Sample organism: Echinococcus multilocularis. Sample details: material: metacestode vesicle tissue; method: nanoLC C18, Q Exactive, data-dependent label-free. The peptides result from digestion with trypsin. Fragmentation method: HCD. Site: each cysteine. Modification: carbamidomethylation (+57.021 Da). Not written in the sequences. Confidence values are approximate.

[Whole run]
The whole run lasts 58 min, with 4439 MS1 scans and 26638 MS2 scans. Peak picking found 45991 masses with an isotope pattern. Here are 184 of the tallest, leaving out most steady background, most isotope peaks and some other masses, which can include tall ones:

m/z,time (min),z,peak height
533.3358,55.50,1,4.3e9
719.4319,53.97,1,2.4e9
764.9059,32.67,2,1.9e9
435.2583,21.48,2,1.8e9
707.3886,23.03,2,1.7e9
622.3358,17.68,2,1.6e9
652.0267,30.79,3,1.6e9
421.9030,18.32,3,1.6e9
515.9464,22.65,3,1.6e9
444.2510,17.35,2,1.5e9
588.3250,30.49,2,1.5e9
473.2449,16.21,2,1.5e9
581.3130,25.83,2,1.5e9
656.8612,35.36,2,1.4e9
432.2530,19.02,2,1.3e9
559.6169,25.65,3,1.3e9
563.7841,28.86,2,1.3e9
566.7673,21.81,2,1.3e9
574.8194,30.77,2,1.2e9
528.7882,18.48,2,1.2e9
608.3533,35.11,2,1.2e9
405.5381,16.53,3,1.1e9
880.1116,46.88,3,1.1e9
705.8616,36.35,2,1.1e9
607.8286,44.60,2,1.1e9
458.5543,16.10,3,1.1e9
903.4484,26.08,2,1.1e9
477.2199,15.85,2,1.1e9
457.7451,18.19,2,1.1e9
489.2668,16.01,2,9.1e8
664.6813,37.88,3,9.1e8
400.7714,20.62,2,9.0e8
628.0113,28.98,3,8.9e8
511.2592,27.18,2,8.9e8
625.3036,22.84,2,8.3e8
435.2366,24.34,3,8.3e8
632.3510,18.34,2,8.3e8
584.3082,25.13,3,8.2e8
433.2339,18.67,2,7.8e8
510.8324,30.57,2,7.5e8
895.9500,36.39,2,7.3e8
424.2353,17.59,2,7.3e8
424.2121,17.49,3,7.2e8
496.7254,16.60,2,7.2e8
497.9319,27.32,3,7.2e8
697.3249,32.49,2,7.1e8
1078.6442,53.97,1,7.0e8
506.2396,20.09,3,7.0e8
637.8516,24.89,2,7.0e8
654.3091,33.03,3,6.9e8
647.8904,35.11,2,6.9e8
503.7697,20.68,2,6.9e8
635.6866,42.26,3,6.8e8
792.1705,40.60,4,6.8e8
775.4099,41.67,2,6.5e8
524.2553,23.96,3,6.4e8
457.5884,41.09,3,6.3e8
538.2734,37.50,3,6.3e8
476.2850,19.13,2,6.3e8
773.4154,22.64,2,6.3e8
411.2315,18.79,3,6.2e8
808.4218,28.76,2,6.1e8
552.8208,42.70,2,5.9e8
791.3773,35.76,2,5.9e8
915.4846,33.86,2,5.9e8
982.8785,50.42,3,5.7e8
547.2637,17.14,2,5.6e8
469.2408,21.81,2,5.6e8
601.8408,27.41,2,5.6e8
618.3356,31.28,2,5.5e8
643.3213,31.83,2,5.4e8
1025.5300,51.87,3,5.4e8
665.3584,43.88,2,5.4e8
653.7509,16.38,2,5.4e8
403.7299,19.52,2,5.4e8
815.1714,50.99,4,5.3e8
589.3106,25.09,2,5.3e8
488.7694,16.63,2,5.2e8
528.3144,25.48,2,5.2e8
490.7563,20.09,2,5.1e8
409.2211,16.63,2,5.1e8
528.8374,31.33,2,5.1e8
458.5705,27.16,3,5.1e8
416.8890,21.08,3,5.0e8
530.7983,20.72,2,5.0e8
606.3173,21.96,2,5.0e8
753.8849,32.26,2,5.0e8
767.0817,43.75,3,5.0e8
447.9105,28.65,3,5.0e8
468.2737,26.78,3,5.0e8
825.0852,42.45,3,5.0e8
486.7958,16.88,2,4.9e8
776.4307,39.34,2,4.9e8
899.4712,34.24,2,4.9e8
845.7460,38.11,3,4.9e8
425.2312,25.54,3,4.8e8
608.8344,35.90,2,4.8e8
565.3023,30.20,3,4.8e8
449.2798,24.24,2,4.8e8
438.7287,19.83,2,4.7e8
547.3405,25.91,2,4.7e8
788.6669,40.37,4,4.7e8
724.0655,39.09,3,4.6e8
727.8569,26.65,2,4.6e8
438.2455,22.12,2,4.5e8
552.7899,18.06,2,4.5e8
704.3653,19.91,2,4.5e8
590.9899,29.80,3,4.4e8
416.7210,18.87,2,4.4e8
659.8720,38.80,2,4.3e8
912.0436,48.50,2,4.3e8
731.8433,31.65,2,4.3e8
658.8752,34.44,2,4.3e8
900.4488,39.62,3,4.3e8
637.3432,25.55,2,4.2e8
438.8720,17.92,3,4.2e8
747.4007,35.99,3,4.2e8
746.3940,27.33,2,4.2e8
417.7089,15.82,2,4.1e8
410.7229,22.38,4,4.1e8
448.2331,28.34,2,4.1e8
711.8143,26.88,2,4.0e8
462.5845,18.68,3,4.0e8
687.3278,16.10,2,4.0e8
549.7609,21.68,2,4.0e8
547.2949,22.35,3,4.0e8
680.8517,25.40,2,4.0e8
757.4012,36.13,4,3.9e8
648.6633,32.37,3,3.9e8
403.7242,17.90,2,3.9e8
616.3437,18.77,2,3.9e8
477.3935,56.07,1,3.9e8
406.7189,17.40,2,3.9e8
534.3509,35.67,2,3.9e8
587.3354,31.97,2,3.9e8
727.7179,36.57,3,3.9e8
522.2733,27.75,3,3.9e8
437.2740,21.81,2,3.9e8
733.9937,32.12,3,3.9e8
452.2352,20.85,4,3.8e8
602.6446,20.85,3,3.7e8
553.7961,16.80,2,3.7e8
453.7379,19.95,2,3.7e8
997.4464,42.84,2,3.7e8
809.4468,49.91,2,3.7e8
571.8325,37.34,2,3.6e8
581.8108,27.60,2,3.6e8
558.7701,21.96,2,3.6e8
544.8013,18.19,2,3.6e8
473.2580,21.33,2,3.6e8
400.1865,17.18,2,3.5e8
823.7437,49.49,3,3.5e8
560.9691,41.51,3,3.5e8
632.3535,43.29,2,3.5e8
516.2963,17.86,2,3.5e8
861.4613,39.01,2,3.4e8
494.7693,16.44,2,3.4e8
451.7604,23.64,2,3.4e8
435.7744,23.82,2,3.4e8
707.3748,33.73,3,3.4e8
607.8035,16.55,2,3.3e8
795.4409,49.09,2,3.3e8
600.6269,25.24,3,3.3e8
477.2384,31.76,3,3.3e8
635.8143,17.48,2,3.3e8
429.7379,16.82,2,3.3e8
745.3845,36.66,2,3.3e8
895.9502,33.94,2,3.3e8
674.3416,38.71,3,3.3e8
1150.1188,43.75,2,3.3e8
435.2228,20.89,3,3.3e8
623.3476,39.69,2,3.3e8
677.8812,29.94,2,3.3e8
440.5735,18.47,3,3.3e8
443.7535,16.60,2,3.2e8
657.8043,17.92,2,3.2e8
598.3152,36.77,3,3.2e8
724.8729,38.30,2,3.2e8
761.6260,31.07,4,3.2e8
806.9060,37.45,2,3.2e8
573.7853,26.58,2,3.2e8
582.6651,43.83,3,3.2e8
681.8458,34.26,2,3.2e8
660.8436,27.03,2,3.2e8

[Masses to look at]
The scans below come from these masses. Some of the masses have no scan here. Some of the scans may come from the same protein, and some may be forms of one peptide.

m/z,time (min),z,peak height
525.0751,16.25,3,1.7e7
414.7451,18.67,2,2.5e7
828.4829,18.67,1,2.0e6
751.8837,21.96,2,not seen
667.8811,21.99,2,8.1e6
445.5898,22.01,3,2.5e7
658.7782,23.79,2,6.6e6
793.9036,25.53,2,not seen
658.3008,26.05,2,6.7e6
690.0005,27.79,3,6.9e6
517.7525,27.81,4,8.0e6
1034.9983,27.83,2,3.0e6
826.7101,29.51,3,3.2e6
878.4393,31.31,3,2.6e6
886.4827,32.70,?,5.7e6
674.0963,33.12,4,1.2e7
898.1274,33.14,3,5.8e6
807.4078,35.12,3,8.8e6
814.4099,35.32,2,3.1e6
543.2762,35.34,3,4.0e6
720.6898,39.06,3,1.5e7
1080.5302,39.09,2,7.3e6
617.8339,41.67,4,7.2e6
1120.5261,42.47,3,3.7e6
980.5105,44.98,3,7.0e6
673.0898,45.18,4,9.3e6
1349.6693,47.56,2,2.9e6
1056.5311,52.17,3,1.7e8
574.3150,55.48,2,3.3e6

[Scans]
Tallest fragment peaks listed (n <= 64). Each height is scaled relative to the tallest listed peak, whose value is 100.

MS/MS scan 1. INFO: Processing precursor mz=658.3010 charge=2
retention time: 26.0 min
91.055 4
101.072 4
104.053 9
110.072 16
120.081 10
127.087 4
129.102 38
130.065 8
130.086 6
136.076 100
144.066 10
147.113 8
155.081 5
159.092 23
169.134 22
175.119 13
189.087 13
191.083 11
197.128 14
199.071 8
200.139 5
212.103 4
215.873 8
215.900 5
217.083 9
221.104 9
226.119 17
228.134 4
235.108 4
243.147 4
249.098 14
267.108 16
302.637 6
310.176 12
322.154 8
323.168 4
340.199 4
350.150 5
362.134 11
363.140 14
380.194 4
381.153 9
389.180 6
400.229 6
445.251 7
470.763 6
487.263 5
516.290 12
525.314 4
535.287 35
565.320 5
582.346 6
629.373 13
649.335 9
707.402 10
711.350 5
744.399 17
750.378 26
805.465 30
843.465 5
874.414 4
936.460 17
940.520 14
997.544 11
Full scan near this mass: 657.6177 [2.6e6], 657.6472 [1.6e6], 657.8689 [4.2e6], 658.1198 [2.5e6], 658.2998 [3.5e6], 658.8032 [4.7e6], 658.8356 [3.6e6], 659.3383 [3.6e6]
Proposed sequence: DTYWTNPQYK, probability 99%
Source protein: Calpain (EmuJ_000719700, A0A068YBR8)
Fragment matches: 101.07 is immonium Q, 129.10 is y1-H2O, 130.09 is y1-NH3, 136.08 is immonium Y, 147.11 is y1, 159.09 is immonium W, 189.09 is a2, 199.07 is b2-H2O, 217.08 is b2, 310.18 is y2, 362.13 is b3-H2O, 389.18 is int PQY, 535.29 is y4, 649.34 is y5, 750.38 is y6, 936.46 is y7
Apparently also in the isolation window: MSTGPVDLAAAQR (2+, m/z 658.84): 175.12 is y1, 445.25 is y4, 516.29 is y5, 629.37 is y6, 744.40 is y7, 843.47 is y8, 940.52 is y9, 997.54 is y10

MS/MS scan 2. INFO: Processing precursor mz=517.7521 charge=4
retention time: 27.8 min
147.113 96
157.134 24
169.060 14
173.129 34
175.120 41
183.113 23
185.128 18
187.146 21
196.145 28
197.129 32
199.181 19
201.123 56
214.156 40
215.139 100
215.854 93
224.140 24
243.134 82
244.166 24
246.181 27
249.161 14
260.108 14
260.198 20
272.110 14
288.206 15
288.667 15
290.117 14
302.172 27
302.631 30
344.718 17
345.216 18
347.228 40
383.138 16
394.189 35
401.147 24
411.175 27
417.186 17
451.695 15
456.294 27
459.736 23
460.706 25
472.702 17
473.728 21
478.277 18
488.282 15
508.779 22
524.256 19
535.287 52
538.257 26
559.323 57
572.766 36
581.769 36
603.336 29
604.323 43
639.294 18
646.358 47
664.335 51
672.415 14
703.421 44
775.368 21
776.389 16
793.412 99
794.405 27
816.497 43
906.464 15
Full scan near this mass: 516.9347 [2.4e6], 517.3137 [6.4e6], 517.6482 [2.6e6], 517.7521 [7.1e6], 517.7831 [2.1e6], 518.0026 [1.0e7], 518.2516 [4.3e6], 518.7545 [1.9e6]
Proposed sequence: LEVCHLGHESLEEGMTVK, probability 99%
Source protein: Calpain (EmuJ_000719700, A0A068YBR8)
Fragment matches: 147.11 is y1, 215.14 is a2, 243.13 is b2, 246.18 is y2, 290.12 is int GMT, 347.23 is y3, 473.73 is b8 2+, 478.28 is y4, 535.29 is y5, 538.26 is b9 2+, 572.77 is b10-H2O 2+, 581.77 is b10 2+, 639.29 is b5, 664.34 is y6, 775.37 is y7-H2O, 906.46 is y8

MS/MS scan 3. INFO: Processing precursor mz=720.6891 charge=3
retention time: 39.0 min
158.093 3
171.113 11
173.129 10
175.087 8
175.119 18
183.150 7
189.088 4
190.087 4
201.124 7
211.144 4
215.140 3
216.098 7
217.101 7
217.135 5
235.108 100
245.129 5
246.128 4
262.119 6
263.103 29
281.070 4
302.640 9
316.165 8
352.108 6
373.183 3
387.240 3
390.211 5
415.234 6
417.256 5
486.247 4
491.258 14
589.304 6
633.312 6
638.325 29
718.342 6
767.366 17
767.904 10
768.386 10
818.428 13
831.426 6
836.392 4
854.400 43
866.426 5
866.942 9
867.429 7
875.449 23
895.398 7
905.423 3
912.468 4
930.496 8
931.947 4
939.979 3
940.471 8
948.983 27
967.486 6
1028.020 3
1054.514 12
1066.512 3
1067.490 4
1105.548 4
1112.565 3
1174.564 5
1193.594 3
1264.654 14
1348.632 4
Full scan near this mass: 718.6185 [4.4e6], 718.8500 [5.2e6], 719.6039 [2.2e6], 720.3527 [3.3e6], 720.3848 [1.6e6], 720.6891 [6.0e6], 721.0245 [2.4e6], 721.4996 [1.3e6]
Proposed sequence: DFFNTNRPISISEFTNTR with an M+1 precursor, probability 99%
Source protein: Calpain (EmuJ_000719700, A0A068YBR8)
Fragment matches: 158.09 is y1-NH3, 173.13 is int IS-CO, 175.12 is y1, 183.15 is int PI-CO, 201.12 is int IS, 211.14 is int PI, 216.10 is int NT, 235.11 is a2, 262.12 is int FN, 263.10 is b2, 373.18 is y3-NH3, 390.21 is y3, 491.26 is y4, 638.33 is y5, 767.37 is y6, 767.90 is y13 2+, 818.43 is y14 2+, 836.39 is y7-H2O, 854.40 is y7, 866.94 is y15-NH3 2+, 875.45 is y15 2+, 895.40 is b7, 939.98 is y16-H2O 2+, 940.47 is y16-NH3 2+, 948.98 is y16 2+, 967.49 is y8, 1054.51 is y9, 1105.55 is b9, 1174.56 is b10-H2O, 1264.65 is y11

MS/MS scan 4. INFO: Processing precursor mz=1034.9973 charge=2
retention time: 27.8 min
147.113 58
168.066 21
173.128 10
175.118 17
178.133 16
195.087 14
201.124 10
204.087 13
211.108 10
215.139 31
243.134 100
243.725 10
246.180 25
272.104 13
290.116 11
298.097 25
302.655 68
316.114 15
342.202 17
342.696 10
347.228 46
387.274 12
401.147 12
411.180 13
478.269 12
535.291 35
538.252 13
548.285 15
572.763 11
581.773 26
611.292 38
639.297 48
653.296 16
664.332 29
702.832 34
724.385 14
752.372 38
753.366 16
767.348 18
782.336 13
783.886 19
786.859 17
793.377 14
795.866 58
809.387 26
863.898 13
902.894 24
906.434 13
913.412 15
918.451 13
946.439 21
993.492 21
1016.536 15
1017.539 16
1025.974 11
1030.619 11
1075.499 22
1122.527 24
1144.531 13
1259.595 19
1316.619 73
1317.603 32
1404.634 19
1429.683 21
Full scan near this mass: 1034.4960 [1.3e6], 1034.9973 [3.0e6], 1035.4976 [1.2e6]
Proposed sequence: LEVCHLGHESLEEGMTVK with an M+1 precursor, probability 99%
Source protein: Calpain (EmuJ_000719700, A0A068YBR8)
Fragment matches: 147.11 is y1, 173.13 is int SL-CO, 195.09 is int GH, 201.12 is int SL, 215.14 is a2, 243.13 is b2, 246.18 is y2, 272.10 is int GMT-H2O, 290.12 is int GMT, 298.10 is int CH, 316.11 is int EEG, 342.20 is b3, 347.23 is y3, 411.18 is int CHL, 478.27 is y4, 535.29 is y5, 538.25 is b9 2+, 572.76 is b10-H2O 2+, 581.77 is b10 2+, 639.30 is b5, 664.33 is y6, 702.83 is b12 2+, 724.39 is a6, 752.37 is b6, 767.35 is b13 2+, 783.89 is y14 2+, 786.86 is b14-H2O 2+, 793.38 is y7, 795.87 is b14 2+, 809.39 is b7, 863.90 is y15 2+, 902.89 is b16-H2O 2+, 993.49 is y9, 1025.97 is prec-NH3 2+, 1075.50 is b9, 1122.53 is y10, 1144.53 is b10-H2O, 1259.60 is y11, 1316.62 is y12, 1404.63 is b12, 1429.68 is y13

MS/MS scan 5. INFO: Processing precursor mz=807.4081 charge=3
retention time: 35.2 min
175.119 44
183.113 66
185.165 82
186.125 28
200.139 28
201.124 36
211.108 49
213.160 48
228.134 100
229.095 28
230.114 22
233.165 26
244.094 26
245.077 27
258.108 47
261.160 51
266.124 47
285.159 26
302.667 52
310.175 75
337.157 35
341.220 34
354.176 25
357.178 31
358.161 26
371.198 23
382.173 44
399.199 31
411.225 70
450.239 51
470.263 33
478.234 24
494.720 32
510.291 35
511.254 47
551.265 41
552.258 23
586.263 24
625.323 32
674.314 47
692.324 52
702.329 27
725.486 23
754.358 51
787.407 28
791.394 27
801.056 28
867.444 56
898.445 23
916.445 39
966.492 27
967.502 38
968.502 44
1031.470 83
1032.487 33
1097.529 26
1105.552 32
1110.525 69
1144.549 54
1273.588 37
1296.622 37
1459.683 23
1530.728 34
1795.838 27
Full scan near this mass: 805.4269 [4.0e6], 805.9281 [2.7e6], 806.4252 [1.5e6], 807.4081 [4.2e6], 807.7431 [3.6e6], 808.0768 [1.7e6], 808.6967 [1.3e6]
Proposed sequence: LNNGLIAGHAYSVNELEDVTYK, probability 99%
Source protein: Calpain (EmuJ_000719700, A0A068YBR8)
Fragment matches: 200.14 is a2, 211.11 is b2-NH3, 228.13 is b2, 266.12 is int AGH, 310.18 is y2, 357.18 is int NEL, 358.16 is int LED, 382.17 is b4-NH3, 399.20 is b4, 411.23 is y3, 510.29 is y4, 625.32 is y5, 754.36 is y6, 867.44 is y7, 898.45 is b17 2+, 1110.53 is y9, 1296.62 is y11, 1459.68 is y12, 1530.73 is y13, 1795.84 is y16

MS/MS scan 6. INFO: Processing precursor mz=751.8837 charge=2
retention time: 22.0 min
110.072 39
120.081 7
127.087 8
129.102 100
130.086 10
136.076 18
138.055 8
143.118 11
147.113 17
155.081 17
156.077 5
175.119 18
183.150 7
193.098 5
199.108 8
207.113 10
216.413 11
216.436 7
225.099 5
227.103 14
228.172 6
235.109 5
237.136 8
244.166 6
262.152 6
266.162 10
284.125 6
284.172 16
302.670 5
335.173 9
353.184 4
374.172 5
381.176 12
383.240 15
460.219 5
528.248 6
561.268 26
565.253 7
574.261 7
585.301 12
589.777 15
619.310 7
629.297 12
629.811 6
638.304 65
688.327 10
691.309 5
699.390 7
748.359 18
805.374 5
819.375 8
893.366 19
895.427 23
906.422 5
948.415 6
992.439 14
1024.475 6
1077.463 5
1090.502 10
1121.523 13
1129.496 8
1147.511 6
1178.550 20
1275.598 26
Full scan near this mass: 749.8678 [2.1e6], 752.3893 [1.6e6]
Proposed sequence: KVPGPEFYSDVHK, probability 99%
Source protein: Calpain (EmuJ_000719700, A0A068YBR8)
Fragment matches: 110.07 is immonium H, 120.08 is immonium F, 127.09 is int PG-CO, 129.10 is y1-H2O, 130.09 is y1-NH3, 136.08 is immonium Y, 147.11 is y1, 155.08 is int PG, 199.11 is int PE-CO, 227.10 is int PE, 228.17 is b2, 237.14 is int VH, 266.16 is y2-H2O, 284.13 is int GPE, 284.17 is y2, 374.17 is int PEF, 381.18 is int PGPE, 383.24 is y3, 528.25 is int PGPEF, 561.27 is y9 2+, 585.30 is y5, 589.78 is y10 2+, 629.30 is y11-H2O 2+, 638.30 is y11 2+, 691.31 is int PGPEFY, 748.36 is y6, 895.43 is y7, 1024.48 is y8, 1121.52 is y9, 1178.55 is y10, 1275.60 is y11

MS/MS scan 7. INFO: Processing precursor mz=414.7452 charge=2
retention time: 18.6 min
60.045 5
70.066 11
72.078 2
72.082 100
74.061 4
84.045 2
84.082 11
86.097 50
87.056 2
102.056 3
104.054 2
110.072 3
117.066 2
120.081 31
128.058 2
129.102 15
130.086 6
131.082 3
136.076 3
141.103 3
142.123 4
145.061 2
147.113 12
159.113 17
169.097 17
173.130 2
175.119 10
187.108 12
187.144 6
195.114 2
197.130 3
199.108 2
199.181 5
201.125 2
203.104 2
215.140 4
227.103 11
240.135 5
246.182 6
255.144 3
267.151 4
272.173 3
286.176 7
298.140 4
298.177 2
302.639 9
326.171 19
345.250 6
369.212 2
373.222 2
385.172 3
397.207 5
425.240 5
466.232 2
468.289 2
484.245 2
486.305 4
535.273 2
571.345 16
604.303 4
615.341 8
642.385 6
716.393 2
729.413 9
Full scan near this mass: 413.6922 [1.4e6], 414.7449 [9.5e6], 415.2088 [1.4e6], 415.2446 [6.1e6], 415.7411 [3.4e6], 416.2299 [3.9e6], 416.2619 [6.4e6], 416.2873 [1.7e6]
Proposed sequence: VSAPEVVK, probability 99%
Source protein: Histone H1 gamma protein (EmuJ_000499100, U6HRD8)
Fragment matches: 60.05 is immonium S, 70.07 is immonium P, 72.08 is immonium V, 84.05 is immonium E-H2O, 84.08 is immonium K-NH3, 102.06 is immonium E, 129.10 is y1-H2O, 130.09 is y1-NH3, 147.11 is y1, 159.11 is a2, 169.10 is b2-H2O, 187.11 is b2, 199.11 is int PE-CO, 227.10 is int PE, 240.14 is b3-H2O, 246.18 is y2, 286.18 is y5 2+, 298.14 is int APE, 326.17 is int PEV, 345.25 is y3, 385.17 is int SAPE, 397.21 is int APEV, 425.24 is int PEVV, 466.23 is b5-H2O, 484.25 is b5, 571.35 is y5, 642.39 is y6, 729.41 is y7

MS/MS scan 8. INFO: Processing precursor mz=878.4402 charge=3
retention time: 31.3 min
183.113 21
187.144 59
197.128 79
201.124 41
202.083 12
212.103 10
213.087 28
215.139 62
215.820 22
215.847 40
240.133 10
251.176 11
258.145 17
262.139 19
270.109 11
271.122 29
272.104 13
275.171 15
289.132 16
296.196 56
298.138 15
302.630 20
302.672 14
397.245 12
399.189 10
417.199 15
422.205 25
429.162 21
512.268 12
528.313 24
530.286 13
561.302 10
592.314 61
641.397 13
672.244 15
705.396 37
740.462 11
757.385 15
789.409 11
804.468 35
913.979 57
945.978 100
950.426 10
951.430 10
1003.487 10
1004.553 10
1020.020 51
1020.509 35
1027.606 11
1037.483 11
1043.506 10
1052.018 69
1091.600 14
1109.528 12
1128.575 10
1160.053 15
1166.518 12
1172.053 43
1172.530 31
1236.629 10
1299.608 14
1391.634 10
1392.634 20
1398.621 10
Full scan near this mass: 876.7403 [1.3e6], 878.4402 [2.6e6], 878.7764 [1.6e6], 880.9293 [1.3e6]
Proposed sequence: ITVTDPDPTDDQDKSTVVIGLM[Oxidation]QK with an M+1 precursor, probability 99%
Source protein: Calpain (EmuJ_000719700, A0A068YBR8)
Fragment matches: 183.11 is int TV-H2O, 187.14 is a2, 197.13 is b2-H2O, 201.12 is int TV, 213.09 is int DP, 215.14 is b2, 258.15 is y2-NH3, 275.17 is y2, 296.20 is b3-H2O, 397.25 is b4-H2O, 417.20 is int TVTD, 422.21 is y3, 429.16 is int TDPD, 512.27 is b5-H2O, 528.31 is y5-CH4SO, 530.29 is b5, 592.31 is y5, 641.40 is y6-CH4SO, 672.24 is int PTDDQD, 705.40 is y6, 740.46 is y7-CH4SO, 789.41 is y14 2+, 804.47 is y7, 913.98 is y17-CH4SO 2+, 945.98 is y17 2+, 1003.49 is y18 2+, 1020.02 is y19-CH4SO 2+, 1037.48 is b10-H2O, 1043.51 is y19-NH3 2+, 1052.02 is y19 2+, 1091.60 is y10, 1109.53 is y20 2+, 1160.05 is y21 2+

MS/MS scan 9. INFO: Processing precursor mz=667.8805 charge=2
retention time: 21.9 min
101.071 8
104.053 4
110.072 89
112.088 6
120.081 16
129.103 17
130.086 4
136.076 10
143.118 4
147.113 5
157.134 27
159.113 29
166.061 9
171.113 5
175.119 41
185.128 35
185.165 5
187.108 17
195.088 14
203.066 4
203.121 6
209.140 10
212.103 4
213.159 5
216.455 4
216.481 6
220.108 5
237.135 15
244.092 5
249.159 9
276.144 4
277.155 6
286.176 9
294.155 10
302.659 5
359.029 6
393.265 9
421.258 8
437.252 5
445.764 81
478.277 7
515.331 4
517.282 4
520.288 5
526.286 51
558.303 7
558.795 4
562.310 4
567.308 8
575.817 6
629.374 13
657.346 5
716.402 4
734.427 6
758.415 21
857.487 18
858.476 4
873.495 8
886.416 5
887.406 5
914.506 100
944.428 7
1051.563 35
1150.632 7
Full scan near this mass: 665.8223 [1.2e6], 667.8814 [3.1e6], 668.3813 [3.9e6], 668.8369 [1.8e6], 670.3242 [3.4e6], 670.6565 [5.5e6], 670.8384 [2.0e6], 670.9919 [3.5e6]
Proposed sequence: AIVHGVENGALVR, probability 99%
Source protein: Histone H1 gamma protein (EmuJ_000499100, U6HRD8)
Fragment matches: 110.07 is immonium H, 112.09 is immonium R-NH3, 157.13 is a2, 175.12 is y1, 185.13 is b2, 185.17 is int IV-CO, 195.09 is int HG, 209.14 is int VH-CO, 213.16 is int IV, 237.14 is int VH, 244.09 is int EN, 294.16 is int VHG, 421.26 is b4, 478.28 is b5, 515.33 is y5, 517.28 is y10-H2O 2+, 526.29 is y10 2+, 567.31 is y11-NH3 2+, 575.82 is y11 2+, 629.37 is y6, 758.42 is y7, 857.49 is y8, 914.51 is y9, 1051.56 is y10, 1150.63 is y11

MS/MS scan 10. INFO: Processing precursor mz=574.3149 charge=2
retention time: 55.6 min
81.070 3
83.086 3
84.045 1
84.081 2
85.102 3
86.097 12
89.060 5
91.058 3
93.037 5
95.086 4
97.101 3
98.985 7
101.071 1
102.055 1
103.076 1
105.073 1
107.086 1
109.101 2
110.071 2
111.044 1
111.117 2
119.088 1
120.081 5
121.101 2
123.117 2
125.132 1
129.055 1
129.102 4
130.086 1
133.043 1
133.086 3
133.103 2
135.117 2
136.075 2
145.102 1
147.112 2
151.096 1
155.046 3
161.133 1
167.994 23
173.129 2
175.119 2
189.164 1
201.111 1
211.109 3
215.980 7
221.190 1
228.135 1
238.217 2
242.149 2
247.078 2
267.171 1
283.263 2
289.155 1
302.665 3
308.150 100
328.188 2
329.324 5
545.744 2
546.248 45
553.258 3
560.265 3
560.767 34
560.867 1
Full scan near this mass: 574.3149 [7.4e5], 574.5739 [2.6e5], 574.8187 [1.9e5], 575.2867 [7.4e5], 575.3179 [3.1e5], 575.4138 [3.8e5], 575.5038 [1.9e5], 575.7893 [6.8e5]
Proposed sequence: unknown

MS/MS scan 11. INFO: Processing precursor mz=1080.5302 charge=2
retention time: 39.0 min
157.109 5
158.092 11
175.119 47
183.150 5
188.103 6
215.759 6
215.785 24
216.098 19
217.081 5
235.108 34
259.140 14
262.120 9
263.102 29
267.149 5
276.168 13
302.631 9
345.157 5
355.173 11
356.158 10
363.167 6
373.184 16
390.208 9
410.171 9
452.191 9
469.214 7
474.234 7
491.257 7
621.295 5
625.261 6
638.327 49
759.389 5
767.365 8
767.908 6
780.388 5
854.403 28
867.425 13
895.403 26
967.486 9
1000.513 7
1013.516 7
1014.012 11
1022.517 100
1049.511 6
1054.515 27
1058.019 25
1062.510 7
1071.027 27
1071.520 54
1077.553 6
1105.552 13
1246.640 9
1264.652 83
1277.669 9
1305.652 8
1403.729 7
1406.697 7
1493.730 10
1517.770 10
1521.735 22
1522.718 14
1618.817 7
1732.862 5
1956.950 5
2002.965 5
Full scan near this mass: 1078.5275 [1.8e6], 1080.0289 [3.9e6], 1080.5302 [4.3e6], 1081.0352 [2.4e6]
Proposed sequence: DFFNTNRPISISEFTNTR with an M+1 precursor, probability 99%
Source protein: Calpain (EmuJ_000719700, A0A068YBR8)
Fragment matches: 157.11 is y1-H2O, 158.09 is y1-NH3, 175.12 is y1, 188.10 is int NT-CO, 216.10 is int NT, 217.08 is int SE, 235.11 is a2, 259.14 is y2-NH3, 262.12 is int FN, 263.10 is b2, 276.17 is y2, 345.16 is int FNT-H2O, 363.17 is int FNT, 373.18 is y3-NH3, 390.21 is y3, 410.17 is b3, 474.23 is y4-NH3, 491.26 is y4, 621.30 is y5-NH3, 625.26 is b5, 638.33 is y5, 759.39 is y13-NH3 2+, 767.37 is y6, 767.91 is y13 2+, 854.40 is y7, 895.40 is b7, 967.49 is y8, 1013.52 is y17-H2O 2+, 1014.01 is y17-NH3 2+, 1022.52 is y17 2+, 1054.52 is y9, 1071.03 is prec-H2O 2+, 1071.52 is prec-NH3 2+, 1077.55 is a9, 1105.55 is b9, 1246.64 is y11-H2O, 1264.65 is y11, 1277.67 is a11, 1305.65 is b11, 1403.73 is y12-NH3, 1493.73 is a13, 1517.77 is y13-NH3, 1521.74 is b13, 1618.82 is y14-NH3, 1732.86 is y15-NH3

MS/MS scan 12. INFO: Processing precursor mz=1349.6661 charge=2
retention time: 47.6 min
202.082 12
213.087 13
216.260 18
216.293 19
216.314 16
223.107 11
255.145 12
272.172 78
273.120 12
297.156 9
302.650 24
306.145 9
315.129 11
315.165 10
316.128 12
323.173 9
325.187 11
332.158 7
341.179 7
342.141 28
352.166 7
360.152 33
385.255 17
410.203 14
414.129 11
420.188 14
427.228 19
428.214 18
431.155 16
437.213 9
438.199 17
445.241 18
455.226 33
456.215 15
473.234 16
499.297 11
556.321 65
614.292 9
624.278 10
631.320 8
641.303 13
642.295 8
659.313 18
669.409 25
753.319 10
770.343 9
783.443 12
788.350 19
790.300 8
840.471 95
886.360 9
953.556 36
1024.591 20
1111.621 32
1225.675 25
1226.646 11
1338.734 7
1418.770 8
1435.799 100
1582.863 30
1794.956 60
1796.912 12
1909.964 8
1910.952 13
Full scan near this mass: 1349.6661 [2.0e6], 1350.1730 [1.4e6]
Proposed sequence: GTNSLWEDPDFPLNSAIGNIGNLPR with an M+1 precursor, probability 99%
Source protein: Calpain (EmuJ_000719700, A0A068YBR8)
Fragment matches: 202.08 is int NS, 213.09 is int DP, 255.15 is y2-NH3, 272.17 is y2, 273.12 is b3, 297.16 is int NSL-H2O, 315.17 is int NSL, 316.13 is int WE, 325.19 is int PLN, 332.16 is a4, 342.14 is b4-H2O, 360.15 is b4, 385.26 is y3, 431.16 is int WED, 445.24 is a5, 455.23 is b5-H2O, 456.22 is b5-NH3, 473.23 is b5, 499.30 is y4, 556.32 is y5, 631.32 is a6, 641.30 is b6-H2O, 642.30 is b6-NH3, 659.31 is b6, 669.41 is y6, 770.34 is b7-H2O, 783.44 is y7, 788.35 is b7, 840.47 is y8, 886.36 is b8-NH3, 953.56 is y9, 1024.59 is y10, 1111.62 is y11, 1225.68 is y12, 1338.73 is y13, 1418.77 is y14-NH3, 1435.80 is y14, 1582.86 is y15, 1794.96 is y17, 1909.96 is y18, 1910.95 is y18 isotope

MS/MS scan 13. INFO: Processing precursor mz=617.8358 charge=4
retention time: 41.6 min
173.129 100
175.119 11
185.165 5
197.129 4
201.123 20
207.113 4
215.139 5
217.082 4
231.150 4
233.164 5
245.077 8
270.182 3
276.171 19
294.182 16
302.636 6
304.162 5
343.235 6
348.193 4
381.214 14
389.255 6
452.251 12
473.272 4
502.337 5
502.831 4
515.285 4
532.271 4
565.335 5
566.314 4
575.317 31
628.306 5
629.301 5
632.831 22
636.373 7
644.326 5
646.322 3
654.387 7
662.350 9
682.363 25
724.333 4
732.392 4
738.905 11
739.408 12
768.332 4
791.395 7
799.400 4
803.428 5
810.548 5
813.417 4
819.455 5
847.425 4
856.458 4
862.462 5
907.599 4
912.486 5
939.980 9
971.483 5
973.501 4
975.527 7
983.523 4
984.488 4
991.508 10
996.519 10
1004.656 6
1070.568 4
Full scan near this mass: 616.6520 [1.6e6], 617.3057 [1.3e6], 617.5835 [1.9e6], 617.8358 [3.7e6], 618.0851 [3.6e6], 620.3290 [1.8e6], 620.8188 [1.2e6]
Proposed sequence: unidentified

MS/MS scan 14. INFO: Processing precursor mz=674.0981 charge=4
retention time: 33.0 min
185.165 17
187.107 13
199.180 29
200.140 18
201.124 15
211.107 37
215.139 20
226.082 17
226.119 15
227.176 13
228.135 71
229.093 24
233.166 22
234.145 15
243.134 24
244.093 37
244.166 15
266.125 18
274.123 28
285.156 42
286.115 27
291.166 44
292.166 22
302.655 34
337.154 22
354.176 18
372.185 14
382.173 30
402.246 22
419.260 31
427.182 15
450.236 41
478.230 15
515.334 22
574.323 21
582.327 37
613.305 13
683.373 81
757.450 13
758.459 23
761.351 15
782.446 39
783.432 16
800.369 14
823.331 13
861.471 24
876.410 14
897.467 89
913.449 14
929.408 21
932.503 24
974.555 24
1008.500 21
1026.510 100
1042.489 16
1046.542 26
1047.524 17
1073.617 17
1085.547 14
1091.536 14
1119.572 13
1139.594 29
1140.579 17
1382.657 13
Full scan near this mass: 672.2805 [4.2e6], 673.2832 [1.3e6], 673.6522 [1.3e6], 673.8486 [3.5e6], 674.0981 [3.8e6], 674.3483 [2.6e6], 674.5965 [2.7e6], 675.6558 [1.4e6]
Proposed sequence: LNNGLIAGHAYSVNELEDVTYKGSK with an M+1 precursor, probability 85%; or another sequence or form, probability 15%
Source protein: Calpain (EmuJ_000719700, A0A068YBR8)
Fragment matches: 187.11 is int SV, 199.18 is int LI-CO, 200.14 is a2, 201.12 is int VT, 211.11 is b2-NH3, 215.14 is int EL-CO, 226.08 is int NE-H2O, 227.18 is int LI, 228.14 is b2, 229.09 is int NN, 234.15 is y2, 243.13 is int EL, 244.09 is int NE, 266.13 is int AGH, 285.16 is int NGL, 286.12 is int NNG, 291.17 is y3, 292.17 is int YK, 382.17 is b4-NH3, 419.26 is y4, 450.24 is int TYKG, 582.33 is y5, 683.37 is y6, 782.45 is y7, 897.47 is y8, 1008.50 is y9-H2O, 1026.51 is y9, 1139.59 is y10

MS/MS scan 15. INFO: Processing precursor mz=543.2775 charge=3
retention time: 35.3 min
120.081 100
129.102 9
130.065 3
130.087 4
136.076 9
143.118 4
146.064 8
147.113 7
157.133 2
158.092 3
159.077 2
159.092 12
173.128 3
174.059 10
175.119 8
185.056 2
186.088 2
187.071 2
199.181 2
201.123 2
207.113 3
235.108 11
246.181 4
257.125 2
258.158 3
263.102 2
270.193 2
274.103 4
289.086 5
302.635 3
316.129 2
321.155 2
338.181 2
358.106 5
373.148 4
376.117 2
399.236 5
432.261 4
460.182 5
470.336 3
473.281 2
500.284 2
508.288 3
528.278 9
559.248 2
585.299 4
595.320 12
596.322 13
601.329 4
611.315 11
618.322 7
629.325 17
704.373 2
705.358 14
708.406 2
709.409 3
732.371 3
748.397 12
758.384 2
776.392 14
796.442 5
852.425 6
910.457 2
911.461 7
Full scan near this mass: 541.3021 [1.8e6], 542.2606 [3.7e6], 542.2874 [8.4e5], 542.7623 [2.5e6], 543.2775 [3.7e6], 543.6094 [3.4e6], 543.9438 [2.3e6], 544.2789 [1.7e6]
Proposed sequence: RLEETFFSGEWVK, probability 99%
Source protein: Calpain (EmuJ_000719700, A0A068YBR8)
Fragment matches: 120.08 is immonium F, 129.10 is y1-H2O, 130.09 is y1-NH3, 147.11 is y1, 159.08 is int GE-CO, 159.09 is immonium W, 187.07 is int GE, 207.11 is int FS-CO, 235.11 is int FS, 246.18 is y2, 270.19 is b2, 274.10 is int SGE, 316.13 is int EW, 373.15 is int GEW, 399.24 is b3, 432.26 is y3, 460.18 is int SGEW, 500.28 is a4, 528.28 is b4, 601.33 is a5, 611.32 is b5-H2O, 618.32 is y5, 629.33 is b5, 705.36 is y6, 748.40 is a6, 758.38 is b6-H2O, 776.39 is b6, 852.43 is y7

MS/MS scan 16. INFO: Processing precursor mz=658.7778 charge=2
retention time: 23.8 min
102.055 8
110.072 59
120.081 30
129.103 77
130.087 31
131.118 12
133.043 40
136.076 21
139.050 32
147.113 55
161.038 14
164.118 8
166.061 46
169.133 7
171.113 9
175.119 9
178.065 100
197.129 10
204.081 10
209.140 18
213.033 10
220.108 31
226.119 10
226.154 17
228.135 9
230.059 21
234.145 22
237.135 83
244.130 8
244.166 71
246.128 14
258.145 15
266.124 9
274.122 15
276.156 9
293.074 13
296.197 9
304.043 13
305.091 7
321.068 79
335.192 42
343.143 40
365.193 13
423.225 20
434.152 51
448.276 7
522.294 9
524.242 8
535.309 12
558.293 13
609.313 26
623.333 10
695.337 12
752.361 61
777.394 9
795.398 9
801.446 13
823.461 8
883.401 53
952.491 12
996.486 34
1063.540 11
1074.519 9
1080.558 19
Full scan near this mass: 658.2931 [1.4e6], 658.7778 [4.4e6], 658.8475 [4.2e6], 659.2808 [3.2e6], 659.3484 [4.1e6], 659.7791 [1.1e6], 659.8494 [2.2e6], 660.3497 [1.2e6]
Proposed sequence: CCLMGCSITSK, probability 99%
Source protein: Calpain (EmuJ_000719700, A0A068YBR8)
Fragment matches: 129.10 is y1-H2O, 130.09 is y1-NH3, 133.04 is a1, 147.11 is y1, 234.15 is y2, 293.07 is a2, 305.09 is int GCS, 321.07 is b2, 335.19 is y3, 434.15 is b3, 448.28 is y4, 535.31 is y5, 695.34 is y6, 752.36 is y7, 883.40 is y8, 996.49 is y9
Apparently also in the isolation window: VHQESLTVFEK (2+, m/z 658.85): 237.14 is b2, 276.16 is y2, 365.19 is b3, 423.23 is y3, 522.29 is y4, 795.40 is b7, 823.46 is y7, 1080.56 is y9

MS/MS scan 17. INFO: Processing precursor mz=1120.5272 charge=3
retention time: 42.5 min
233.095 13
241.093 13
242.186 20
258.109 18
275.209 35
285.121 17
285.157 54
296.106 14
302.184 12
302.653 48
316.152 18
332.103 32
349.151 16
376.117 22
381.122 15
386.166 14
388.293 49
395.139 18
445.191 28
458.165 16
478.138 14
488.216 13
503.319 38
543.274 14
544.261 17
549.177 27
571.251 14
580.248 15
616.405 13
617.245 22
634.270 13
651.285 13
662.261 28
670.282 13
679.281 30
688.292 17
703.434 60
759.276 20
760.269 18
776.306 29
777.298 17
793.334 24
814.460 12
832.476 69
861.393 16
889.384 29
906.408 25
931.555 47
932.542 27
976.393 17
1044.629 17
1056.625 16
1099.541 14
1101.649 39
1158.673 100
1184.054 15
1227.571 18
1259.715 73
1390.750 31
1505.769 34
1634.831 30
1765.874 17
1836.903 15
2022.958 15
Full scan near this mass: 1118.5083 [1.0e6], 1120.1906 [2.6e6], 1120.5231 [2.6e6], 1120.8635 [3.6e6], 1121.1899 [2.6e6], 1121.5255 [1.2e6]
Proposed sequence: LNGCYANLSGGTQ[Deamidated]GEAMEDMTGGLVESLDLKK, probability 50%; or LNGCYANLSGGTQGEAMEDMTGGLVESLDLKK with an M+1 precursor, probability 35%
Either deamidation, or the instrument picked a heavier isotope.
Source protein: Calpain (EmuJ_000719700, A0A068YBR8)
Fragment matches (top candidate): 233.10 is int MT, 242.19 is int LK, 258.11 is int GEA, 275.21 is y2, 285.16 is b3, 316.15 is int VES, 332.10 is int NGC, 349.15 is int YAN, 376.12 is int MED, 381.12 is int GCY, 388.29 is y3, 395.14 is int CYA, 445.19 is b4, 503.32 is y4, 616.41 is y5, 662.26 is b6-NH3, 679.28 is b6, 703.43 is y6, 776.31 is b7-NH3, 793.33 is b7, 814.46 is y7-H2O, 832.48 is y7, 889.38 is b8-NH3, 906.41 is b8, 931.56 is y8, 1044.63 is y9, 1101.65 is y10, 1158.67 is y11, 1184.05 is y23 2+, 1227.57 is y24 2+, 1259.72 is y12, 1390.75 is y13, 1505.77 is y14, 1634.83 is y15, 1765.87 is y16, 1836.90 is y17, 2022.96 is y19

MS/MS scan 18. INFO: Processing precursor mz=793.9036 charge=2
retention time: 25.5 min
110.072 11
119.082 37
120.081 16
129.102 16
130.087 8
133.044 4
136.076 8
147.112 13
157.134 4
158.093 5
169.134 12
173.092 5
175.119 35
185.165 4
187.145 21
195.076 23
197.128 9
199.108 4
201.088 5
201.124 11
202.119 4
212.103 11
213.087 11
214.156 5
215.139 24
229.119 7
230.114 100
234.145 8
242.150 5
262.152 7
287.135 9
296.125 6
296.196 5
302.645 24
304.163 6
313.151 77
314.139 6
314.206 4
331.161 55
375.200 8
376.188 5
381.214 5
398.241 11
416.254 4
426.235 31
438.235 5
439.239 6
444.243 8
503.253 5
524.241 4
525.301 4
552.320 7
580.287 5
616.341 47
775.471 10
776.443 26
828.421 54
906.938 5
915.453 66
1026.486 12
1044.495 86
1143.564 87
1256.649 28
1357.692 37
Proposed sequence: TQTIVESPDLQAER, probability 99%
Source protein: Coiled-coil domain-containing protein 25 (A0A068Y7M7)
Fragment matches: 158.09 is y1-NH3, 173.09 is int AE-CO, 175.12 is y1, 187.15 is int TI-CO, 197.13 is int TI-H2O, 201.09 is int AE, 201.12 is int VE-CO, 202.12 is a2, 212.10 is b2-H2O, 213.09 is b2-NH3, 214.16 is int LQ-CO, 215.14 is int TI, 229.12 is int VE, 230.11 is b2, 242.15 is int LQ, 287.14 is y2-NH3, 296.20 is int TIV-H2O, 304.16 is y2, 313.15 is b3-H2O, 314.14 is b3-NH3, 314.21 is int TIV, 331.16 is b3, 375.20 is y3, 426.24 is b4-H2O, 444.24 is b4, 503.25 is y4, 525.30 is b5-H2O, 616.34 is y5, 828.42 is y7, 915.45 is y8, 1026.49 is y9-H2O, 1044.50 is y9, 1143.56 is y10, 1256.65 is y11, 1357.69 is y12

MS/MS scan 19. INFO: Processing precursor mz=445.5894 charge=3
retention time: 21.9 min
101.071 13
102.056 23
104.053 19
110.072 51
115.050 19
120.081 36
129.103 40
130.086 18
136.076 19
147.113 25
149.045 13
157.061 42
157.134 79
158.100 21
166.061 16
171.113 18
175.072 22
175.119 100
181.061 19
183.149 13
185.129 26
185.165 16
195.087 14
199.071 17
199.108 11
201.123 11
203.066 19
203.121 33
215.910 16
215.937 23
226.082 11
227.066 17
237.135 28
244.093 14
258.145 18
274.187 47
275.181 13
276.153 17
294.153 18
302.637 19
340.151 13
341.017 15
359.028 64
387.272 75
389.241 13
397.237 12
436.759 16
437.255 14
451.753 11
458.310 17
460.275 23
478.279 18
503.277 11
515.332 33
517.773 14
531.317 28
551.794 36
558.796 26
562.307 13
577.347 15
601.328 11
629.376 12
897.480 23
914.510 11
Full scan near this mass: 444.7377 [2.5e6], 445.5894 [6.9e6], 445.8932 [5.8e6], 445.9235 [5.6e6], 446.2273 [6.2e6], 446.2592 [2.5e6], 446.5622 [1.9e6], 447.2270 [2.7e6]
The same neutral mass as scan 9, in a different charge state and at about the same time. The peaks in common include that scan's b2, b5, y1, y5, y6 and y9.
Proposed sequence: AIVHGVENGALVR, probability 99%
Source protein: Histone H1 gamma protein (EmuJ_000499100, U6HRD8)
Fragment matches: 102.06 is immonium E, 110.07 is immonium H, 157.13 is a2, 175.12 is y1, 185.13 is b2, 274.19 is y2, 387.27 is y3, 458.31 is y4, 478.28 is b5, 515.33 is y5, 517.77 is y10-NH3 2+, 577.35 is b6, 629.38 is y6, 897.48 is y9-NH3, 914.51 is y9

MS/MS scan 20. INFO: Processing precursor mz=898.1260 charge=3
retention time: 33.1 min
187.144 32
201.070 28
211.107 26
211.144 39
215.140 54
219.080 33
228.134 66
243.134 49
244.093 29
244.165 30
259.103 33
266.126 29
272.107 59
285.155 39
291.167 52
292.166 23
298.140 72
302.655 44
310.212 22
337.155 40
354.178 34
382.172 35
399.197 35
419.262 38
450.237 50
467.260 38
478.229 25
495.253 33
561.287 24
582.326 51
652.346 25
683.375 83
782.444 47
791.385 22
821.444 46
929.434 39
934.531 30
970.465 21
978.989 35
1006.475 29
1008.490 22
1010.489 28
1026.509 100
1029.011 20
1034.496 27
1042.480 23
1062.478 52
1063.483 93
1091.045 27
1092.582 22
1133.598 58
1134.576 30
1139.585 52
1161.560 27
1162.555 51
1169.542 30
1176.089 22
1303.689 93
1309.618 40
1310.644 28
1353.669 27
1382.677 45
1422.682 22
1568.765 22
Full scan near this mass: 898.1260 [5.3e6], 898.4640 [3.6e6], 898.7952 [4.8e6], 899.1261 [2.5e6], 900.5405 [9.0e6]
Against scan 5, the neutral mass is about 272.15 Da heavier. The peaks in common include scan 5's b2 and b4. Shifted by that mass: that scan's y2 to 582.33 (y5 here), y3 to 683.38 (y6 here), y4 to 782.44 (y7 here), y6 to 1026.51 (y9 here), y7 to 1139.59 (y10 here).
Proposed sequence: LNNGLIAGHAYSVNELEDVTYKGSK, probability 99%
Source protein: Calpain (EmuJ_000719700, A0A068YBR8)
Fragment matches: 211.11 is b2-NH3, 228.13 is b2, 266.13 is int AGH, 285.16 is int NGL, 291.17 is y3, 382.17 is b4-NH3, 399.20 is b4, 419.26 is y4, 450.24 is int TYKG, 495.25 is b5-NH3, 561.29 is y10-H2O 2+, 582.33 is y5, 683.38 is y6, 782.44 is y7, 970.47 is y17 2+, 1008.49 is y9-H2O, 1026.51 is y9, 1034.50 is y19 2+, 1091.05 is y20 2+, 1139.59 is y10, 1176.09 is y22 2+, 1382.68 is y12, 1568.77 is y14

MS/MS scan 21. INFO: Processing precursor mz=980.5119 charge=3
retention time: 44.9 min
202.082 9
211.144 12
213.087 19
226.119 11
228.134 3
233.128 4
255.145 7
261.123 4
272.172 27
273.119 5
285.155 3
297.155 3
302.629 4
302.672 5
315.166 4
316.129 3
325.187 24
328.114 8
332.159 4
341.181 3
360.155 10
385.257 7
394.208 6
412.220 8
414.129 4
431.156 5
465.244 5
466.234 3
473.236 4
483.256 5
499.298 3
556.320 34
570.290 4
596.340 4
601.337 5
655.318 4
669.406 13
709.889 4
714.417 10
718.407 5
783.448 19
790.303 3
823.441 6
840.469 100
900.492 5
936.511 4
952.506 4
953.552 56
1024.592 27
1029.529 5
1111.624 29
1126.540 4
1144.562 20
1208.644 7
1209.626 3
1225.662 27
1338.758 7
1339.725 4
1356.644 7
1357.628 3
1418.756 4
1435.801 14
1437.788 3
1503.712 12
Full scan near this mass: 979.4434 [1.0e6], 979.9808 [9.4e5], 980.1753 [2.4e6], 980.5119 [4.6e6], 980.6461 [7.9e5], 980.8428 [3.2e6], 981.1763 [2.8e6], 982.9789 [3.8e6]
Proposed sequence: LKGTNSLWEDPDFPLNSAIGNIGNLPR with an M+1 precursor, probability 99%
Source protein: Calpain (EmuJ_000719700, A0A068YBR8)
Fragment matches: 202.08 is int NS, 211.14 is int PL, 213.09 is int DP, 228.13 is int LN, 255.15 is y2-NH3, 272.17 is y2, 273.12 is int GTN, 285.16 is int IGN, 297.16 is int NSL-H2O, 315.17 is int NSL, 316.13 is int WE, 325.19 is int PLN, 328.11 is int DPD, 360.16 is int PDF, 385.26 is y3, 412.22 is y8-NH3 2+, 431.16 is int WED, 473.24 is int DFPL, 483.26 is int PLNSA, 499.30 is y4, 556.32 is y5, 570.29 is int PDFPL, 596.34 is int PLNSAI, 601.34 is b6, 669.41 is y6, 709.89 is y14-NH3 2+, 714.42 is b7, 718.41 is y14 2+, 783.45 is y7, 823.44 is y8-NH3, 840.47 is y8, 900.49 is b8, 953.55 is y9, 1024.59 is y10, 1029.53 is b9, 1111.62 is y11, 1126.54 is b10-H2O, 1144.56 is b10, 1208.64 is y12-NH3, 1225.66 is y12, 1338.76 is y13, 1356.64 is b12, 1435.80 is y14, 1503.71 is b13

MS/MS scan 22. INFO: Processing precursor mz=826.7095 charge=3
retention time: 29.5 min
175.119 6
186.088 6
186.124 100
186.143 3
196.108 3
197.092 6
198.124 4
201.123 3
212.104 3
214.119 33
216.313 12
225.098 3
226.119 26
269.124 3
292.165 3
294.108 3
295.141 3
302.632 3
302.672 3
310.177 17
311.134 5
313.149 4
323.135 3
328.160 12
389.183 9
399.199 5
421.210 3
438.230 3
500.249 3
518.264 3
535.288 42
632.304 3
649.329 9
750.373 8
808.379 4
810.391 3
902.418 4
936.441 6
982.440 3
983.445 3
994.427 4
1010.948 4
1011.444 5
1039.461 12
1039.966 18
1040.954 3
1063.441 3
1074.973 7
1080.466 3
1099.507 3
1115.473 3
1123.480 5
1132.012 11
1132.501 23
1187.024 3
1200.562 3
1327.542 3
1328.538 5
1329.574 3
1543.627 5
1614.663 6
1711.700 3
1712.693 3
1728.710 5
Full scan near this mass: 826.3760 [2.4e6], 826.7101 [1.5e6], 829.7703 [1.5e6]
Proposed sequence: NVNAGGCANFRDTYWTNPQYK with an M+2 precursor, probability 99%
Source protein: Calpain (EmuJ_000719700, A0A068YBR8)
Fragment matches: 186.09 is int NA, 186.12 is a2, 196.11 is b2-H2O, 197.09 is b2-NH3, 198.12 is int PQ-CO, 212.10 is int NP, 214.12 is b2, 226.12 is int PQ, 292.17 is y2-H2O, 295.14 is int TNP-H2O, 310.18 is y2, 311.13 is b3-NH3, 313.15 is int TNP, 328.16 is b3, 389.18 is int PQY, 399.20 is b4, 421.21 is y3-NH3, 438.23 is y3, 518.26 is y4-NH3, 535.29 is y4, 632.30 is y5-NH3, 649.33 is y5, 750.37 is y6, 902.42 is y14 2+, 936.44 is y7, 982.44 is y15 2+, 1010.95 is y16 2+, 1011.44 is b18-NH3 2+, 1039.46 is y17 2+, 1039.97 is y17 2+ isotope, 1074.97 is y18 2+, 1099.51 is y8, 1123.48 is y19-NH3 2+, 1132.01 is y19 2+, 1200.56 is y9

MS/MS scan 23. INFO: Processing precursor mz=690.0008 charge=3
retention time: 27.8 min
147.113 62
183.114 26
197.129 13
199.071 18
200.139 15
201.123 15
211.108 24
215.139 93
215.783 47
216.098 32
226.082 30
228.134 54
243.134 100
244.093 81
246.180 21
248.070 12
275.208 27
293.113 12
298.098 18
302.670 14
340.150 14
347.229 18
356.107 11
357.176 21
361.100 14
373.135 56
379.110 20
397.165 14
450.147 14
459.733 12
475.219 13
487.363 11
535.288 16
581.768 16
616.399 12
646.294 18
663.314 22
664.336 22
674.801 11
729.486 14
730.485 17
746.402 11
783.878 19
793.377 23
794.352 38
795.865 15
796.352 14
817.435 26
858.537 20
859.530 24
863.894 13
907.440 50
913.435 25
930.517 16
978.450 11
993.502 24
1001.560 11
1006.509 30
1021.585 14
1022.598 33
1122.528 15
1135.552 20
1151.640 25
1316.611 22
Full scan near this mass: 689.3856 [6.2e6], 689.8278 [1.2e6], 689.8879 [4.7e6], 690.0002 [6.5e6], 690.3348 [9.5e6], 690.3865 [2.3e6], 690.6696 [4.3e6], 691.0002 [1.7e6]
Same neutral mass as scan 2, at another charge and at about the same time. Shared peaks include that scan's b2, b10 2+, y1, y2, y3, y5 and y6.
Proposed sequence: LEVCHLGHESLEEGMTVK, probability 99%
Source protein: Calpain (EmuJ_000719700, A0A068YBR8)
Fragment matches: 147.11 is y1, 215.14 is a2, 243.13 is b2, 246.18 is y2, 347.23 is y3, 397.17 is int VCH, 535.29 is y5, 581.77 is b10 2+, 664.34 is y6, 783.88 is y14 2+, 793.38 is y7, 795.87 is b14 2+, 863.89 is y15 2+, 913.44 is y16 2+, 993.50 is y9, 1122.53 is y10, 1316.61 is y12
Apparently also in the isolation window: LNEYEIELVKK (2+, m/z 689.39): 228.13 is b2, 275.21 is y2, 357.18 is b3, 487.36 is y4, 616.40 is y5, 729.49 is y6

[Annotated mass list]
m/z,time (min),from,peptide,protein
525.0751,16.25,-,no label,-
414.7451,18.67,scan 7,VSAPEVVK,Histone H1 gamma protein (U6HRD8)
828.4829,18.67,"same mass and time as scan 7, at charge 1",VSAPEVVK,Histone H1 gamma protein (U6HRD8)
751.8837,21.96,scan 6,KVPGPEFYSDVHK,Calpain (A0A068YBR8)
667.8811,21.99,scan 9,AIVHGVENGALVR,Histone H1 gamma protein (U6HRD8)
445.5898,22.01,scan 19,AIVHGVENGALVR,Histone H1 gamma protein (U6HRD8)
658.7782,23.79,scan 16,CCLMGCSITSK,Calpain (A0A068YBR8)
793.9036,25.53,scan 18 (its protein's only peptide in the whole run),TQTIVESPDLQAER,Coiled-coil domain-containing protein 25 (A0A068Y7M7) (rests on one peptide)
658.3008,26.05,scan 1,DTYWTNPQYK,Calpain (A0A068YBR8)
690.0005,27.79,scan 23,LEVCHLGHESLEEGMTVK,Calpain (A0A068YBR8)
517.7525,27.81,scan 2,LEVCHLGHESLEEGMTVK,Calpain (A0A068YBR8)
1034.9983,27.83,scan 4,LEVCHLGHESLEEGMTVK with an M+1 precursor,Calpain (A0A068YBR8)
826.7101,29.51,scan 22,NVNAGGCANFRDTYWTNPQYK with an M+2 precursor,Calpain (A0A068YBR8)
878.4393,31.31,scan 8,ITVTDPDPTDDQDKSTVVIGLM[Oxidation]QK with an M+1 precursor,Calpain (A0A068YBR8)
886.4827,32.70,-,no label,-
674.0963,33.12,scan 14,LNNGLIAGHAYSVNELEDVTYKGSK with an M+1 precursor,Calpain (A0A068YBR8)
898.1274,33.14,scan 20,LNNGLIAGHAYSVNELEDVTYKGSK,Calpain (A0A068YBR8)
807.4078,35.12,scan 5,LNNGLIAGHAYSVNELEDVTYK,Calpain (A0A068YBR8)
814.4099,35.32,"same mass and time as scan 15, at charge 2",RLEETFFSGEWVK,Calpain (A0A068YBR8)
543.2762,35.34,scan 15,RLEETFFSGEWVK,Calpain (A0A068YBR8)
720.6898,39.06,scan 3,DFFNTNRPISISEFTNTR with an M+1 precursor,Calpain (A0A068YBR8)
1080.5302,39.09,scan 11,DFFNTNRPISISEFTNTR with an M+1 precursor,Calpain (A0A068YBR8)
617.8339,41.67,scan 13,no label,-
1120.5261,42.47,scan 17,LNGCYANLSGGTQ[Deamidated]GEAMEDMTGGLVESLDLKK (uncertain),Calpain (A0A068YBR8)
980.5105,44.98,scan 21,LKGTNSLWEDPDFPLNSAIGNIGNLPR with an M+1 precursor,Calpain (A0A068YBR8)
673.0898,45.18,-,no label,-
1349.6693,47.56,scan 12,GTNSLWEDPDFPLNSAIGNIGNLPR with an M+1 precursor,Calpain (A0A068YBR8)
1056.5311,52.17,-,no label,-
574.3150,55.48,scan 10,no label,-

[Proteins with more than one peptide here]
- Scans 1, 2, 3, 4, 5, 6, 8, 11, 12, 14, 15, 16, 17, 20, 21, 22 and 23: 13 peptides of Calpain (EmuJ_000719700, A0A068YBR8). These scans cover residues 91-117, 236-279, 284-294, 300-324, 386-403, 407-464 and 495-512 of its 754 residues.
- Scans 7, 9 and 19: 2 peptides of Histone H1 gamma protein (EmuJ_000499100, U6HRD8). These scans cover residues 64-76 and 135-142 of its 202 residues.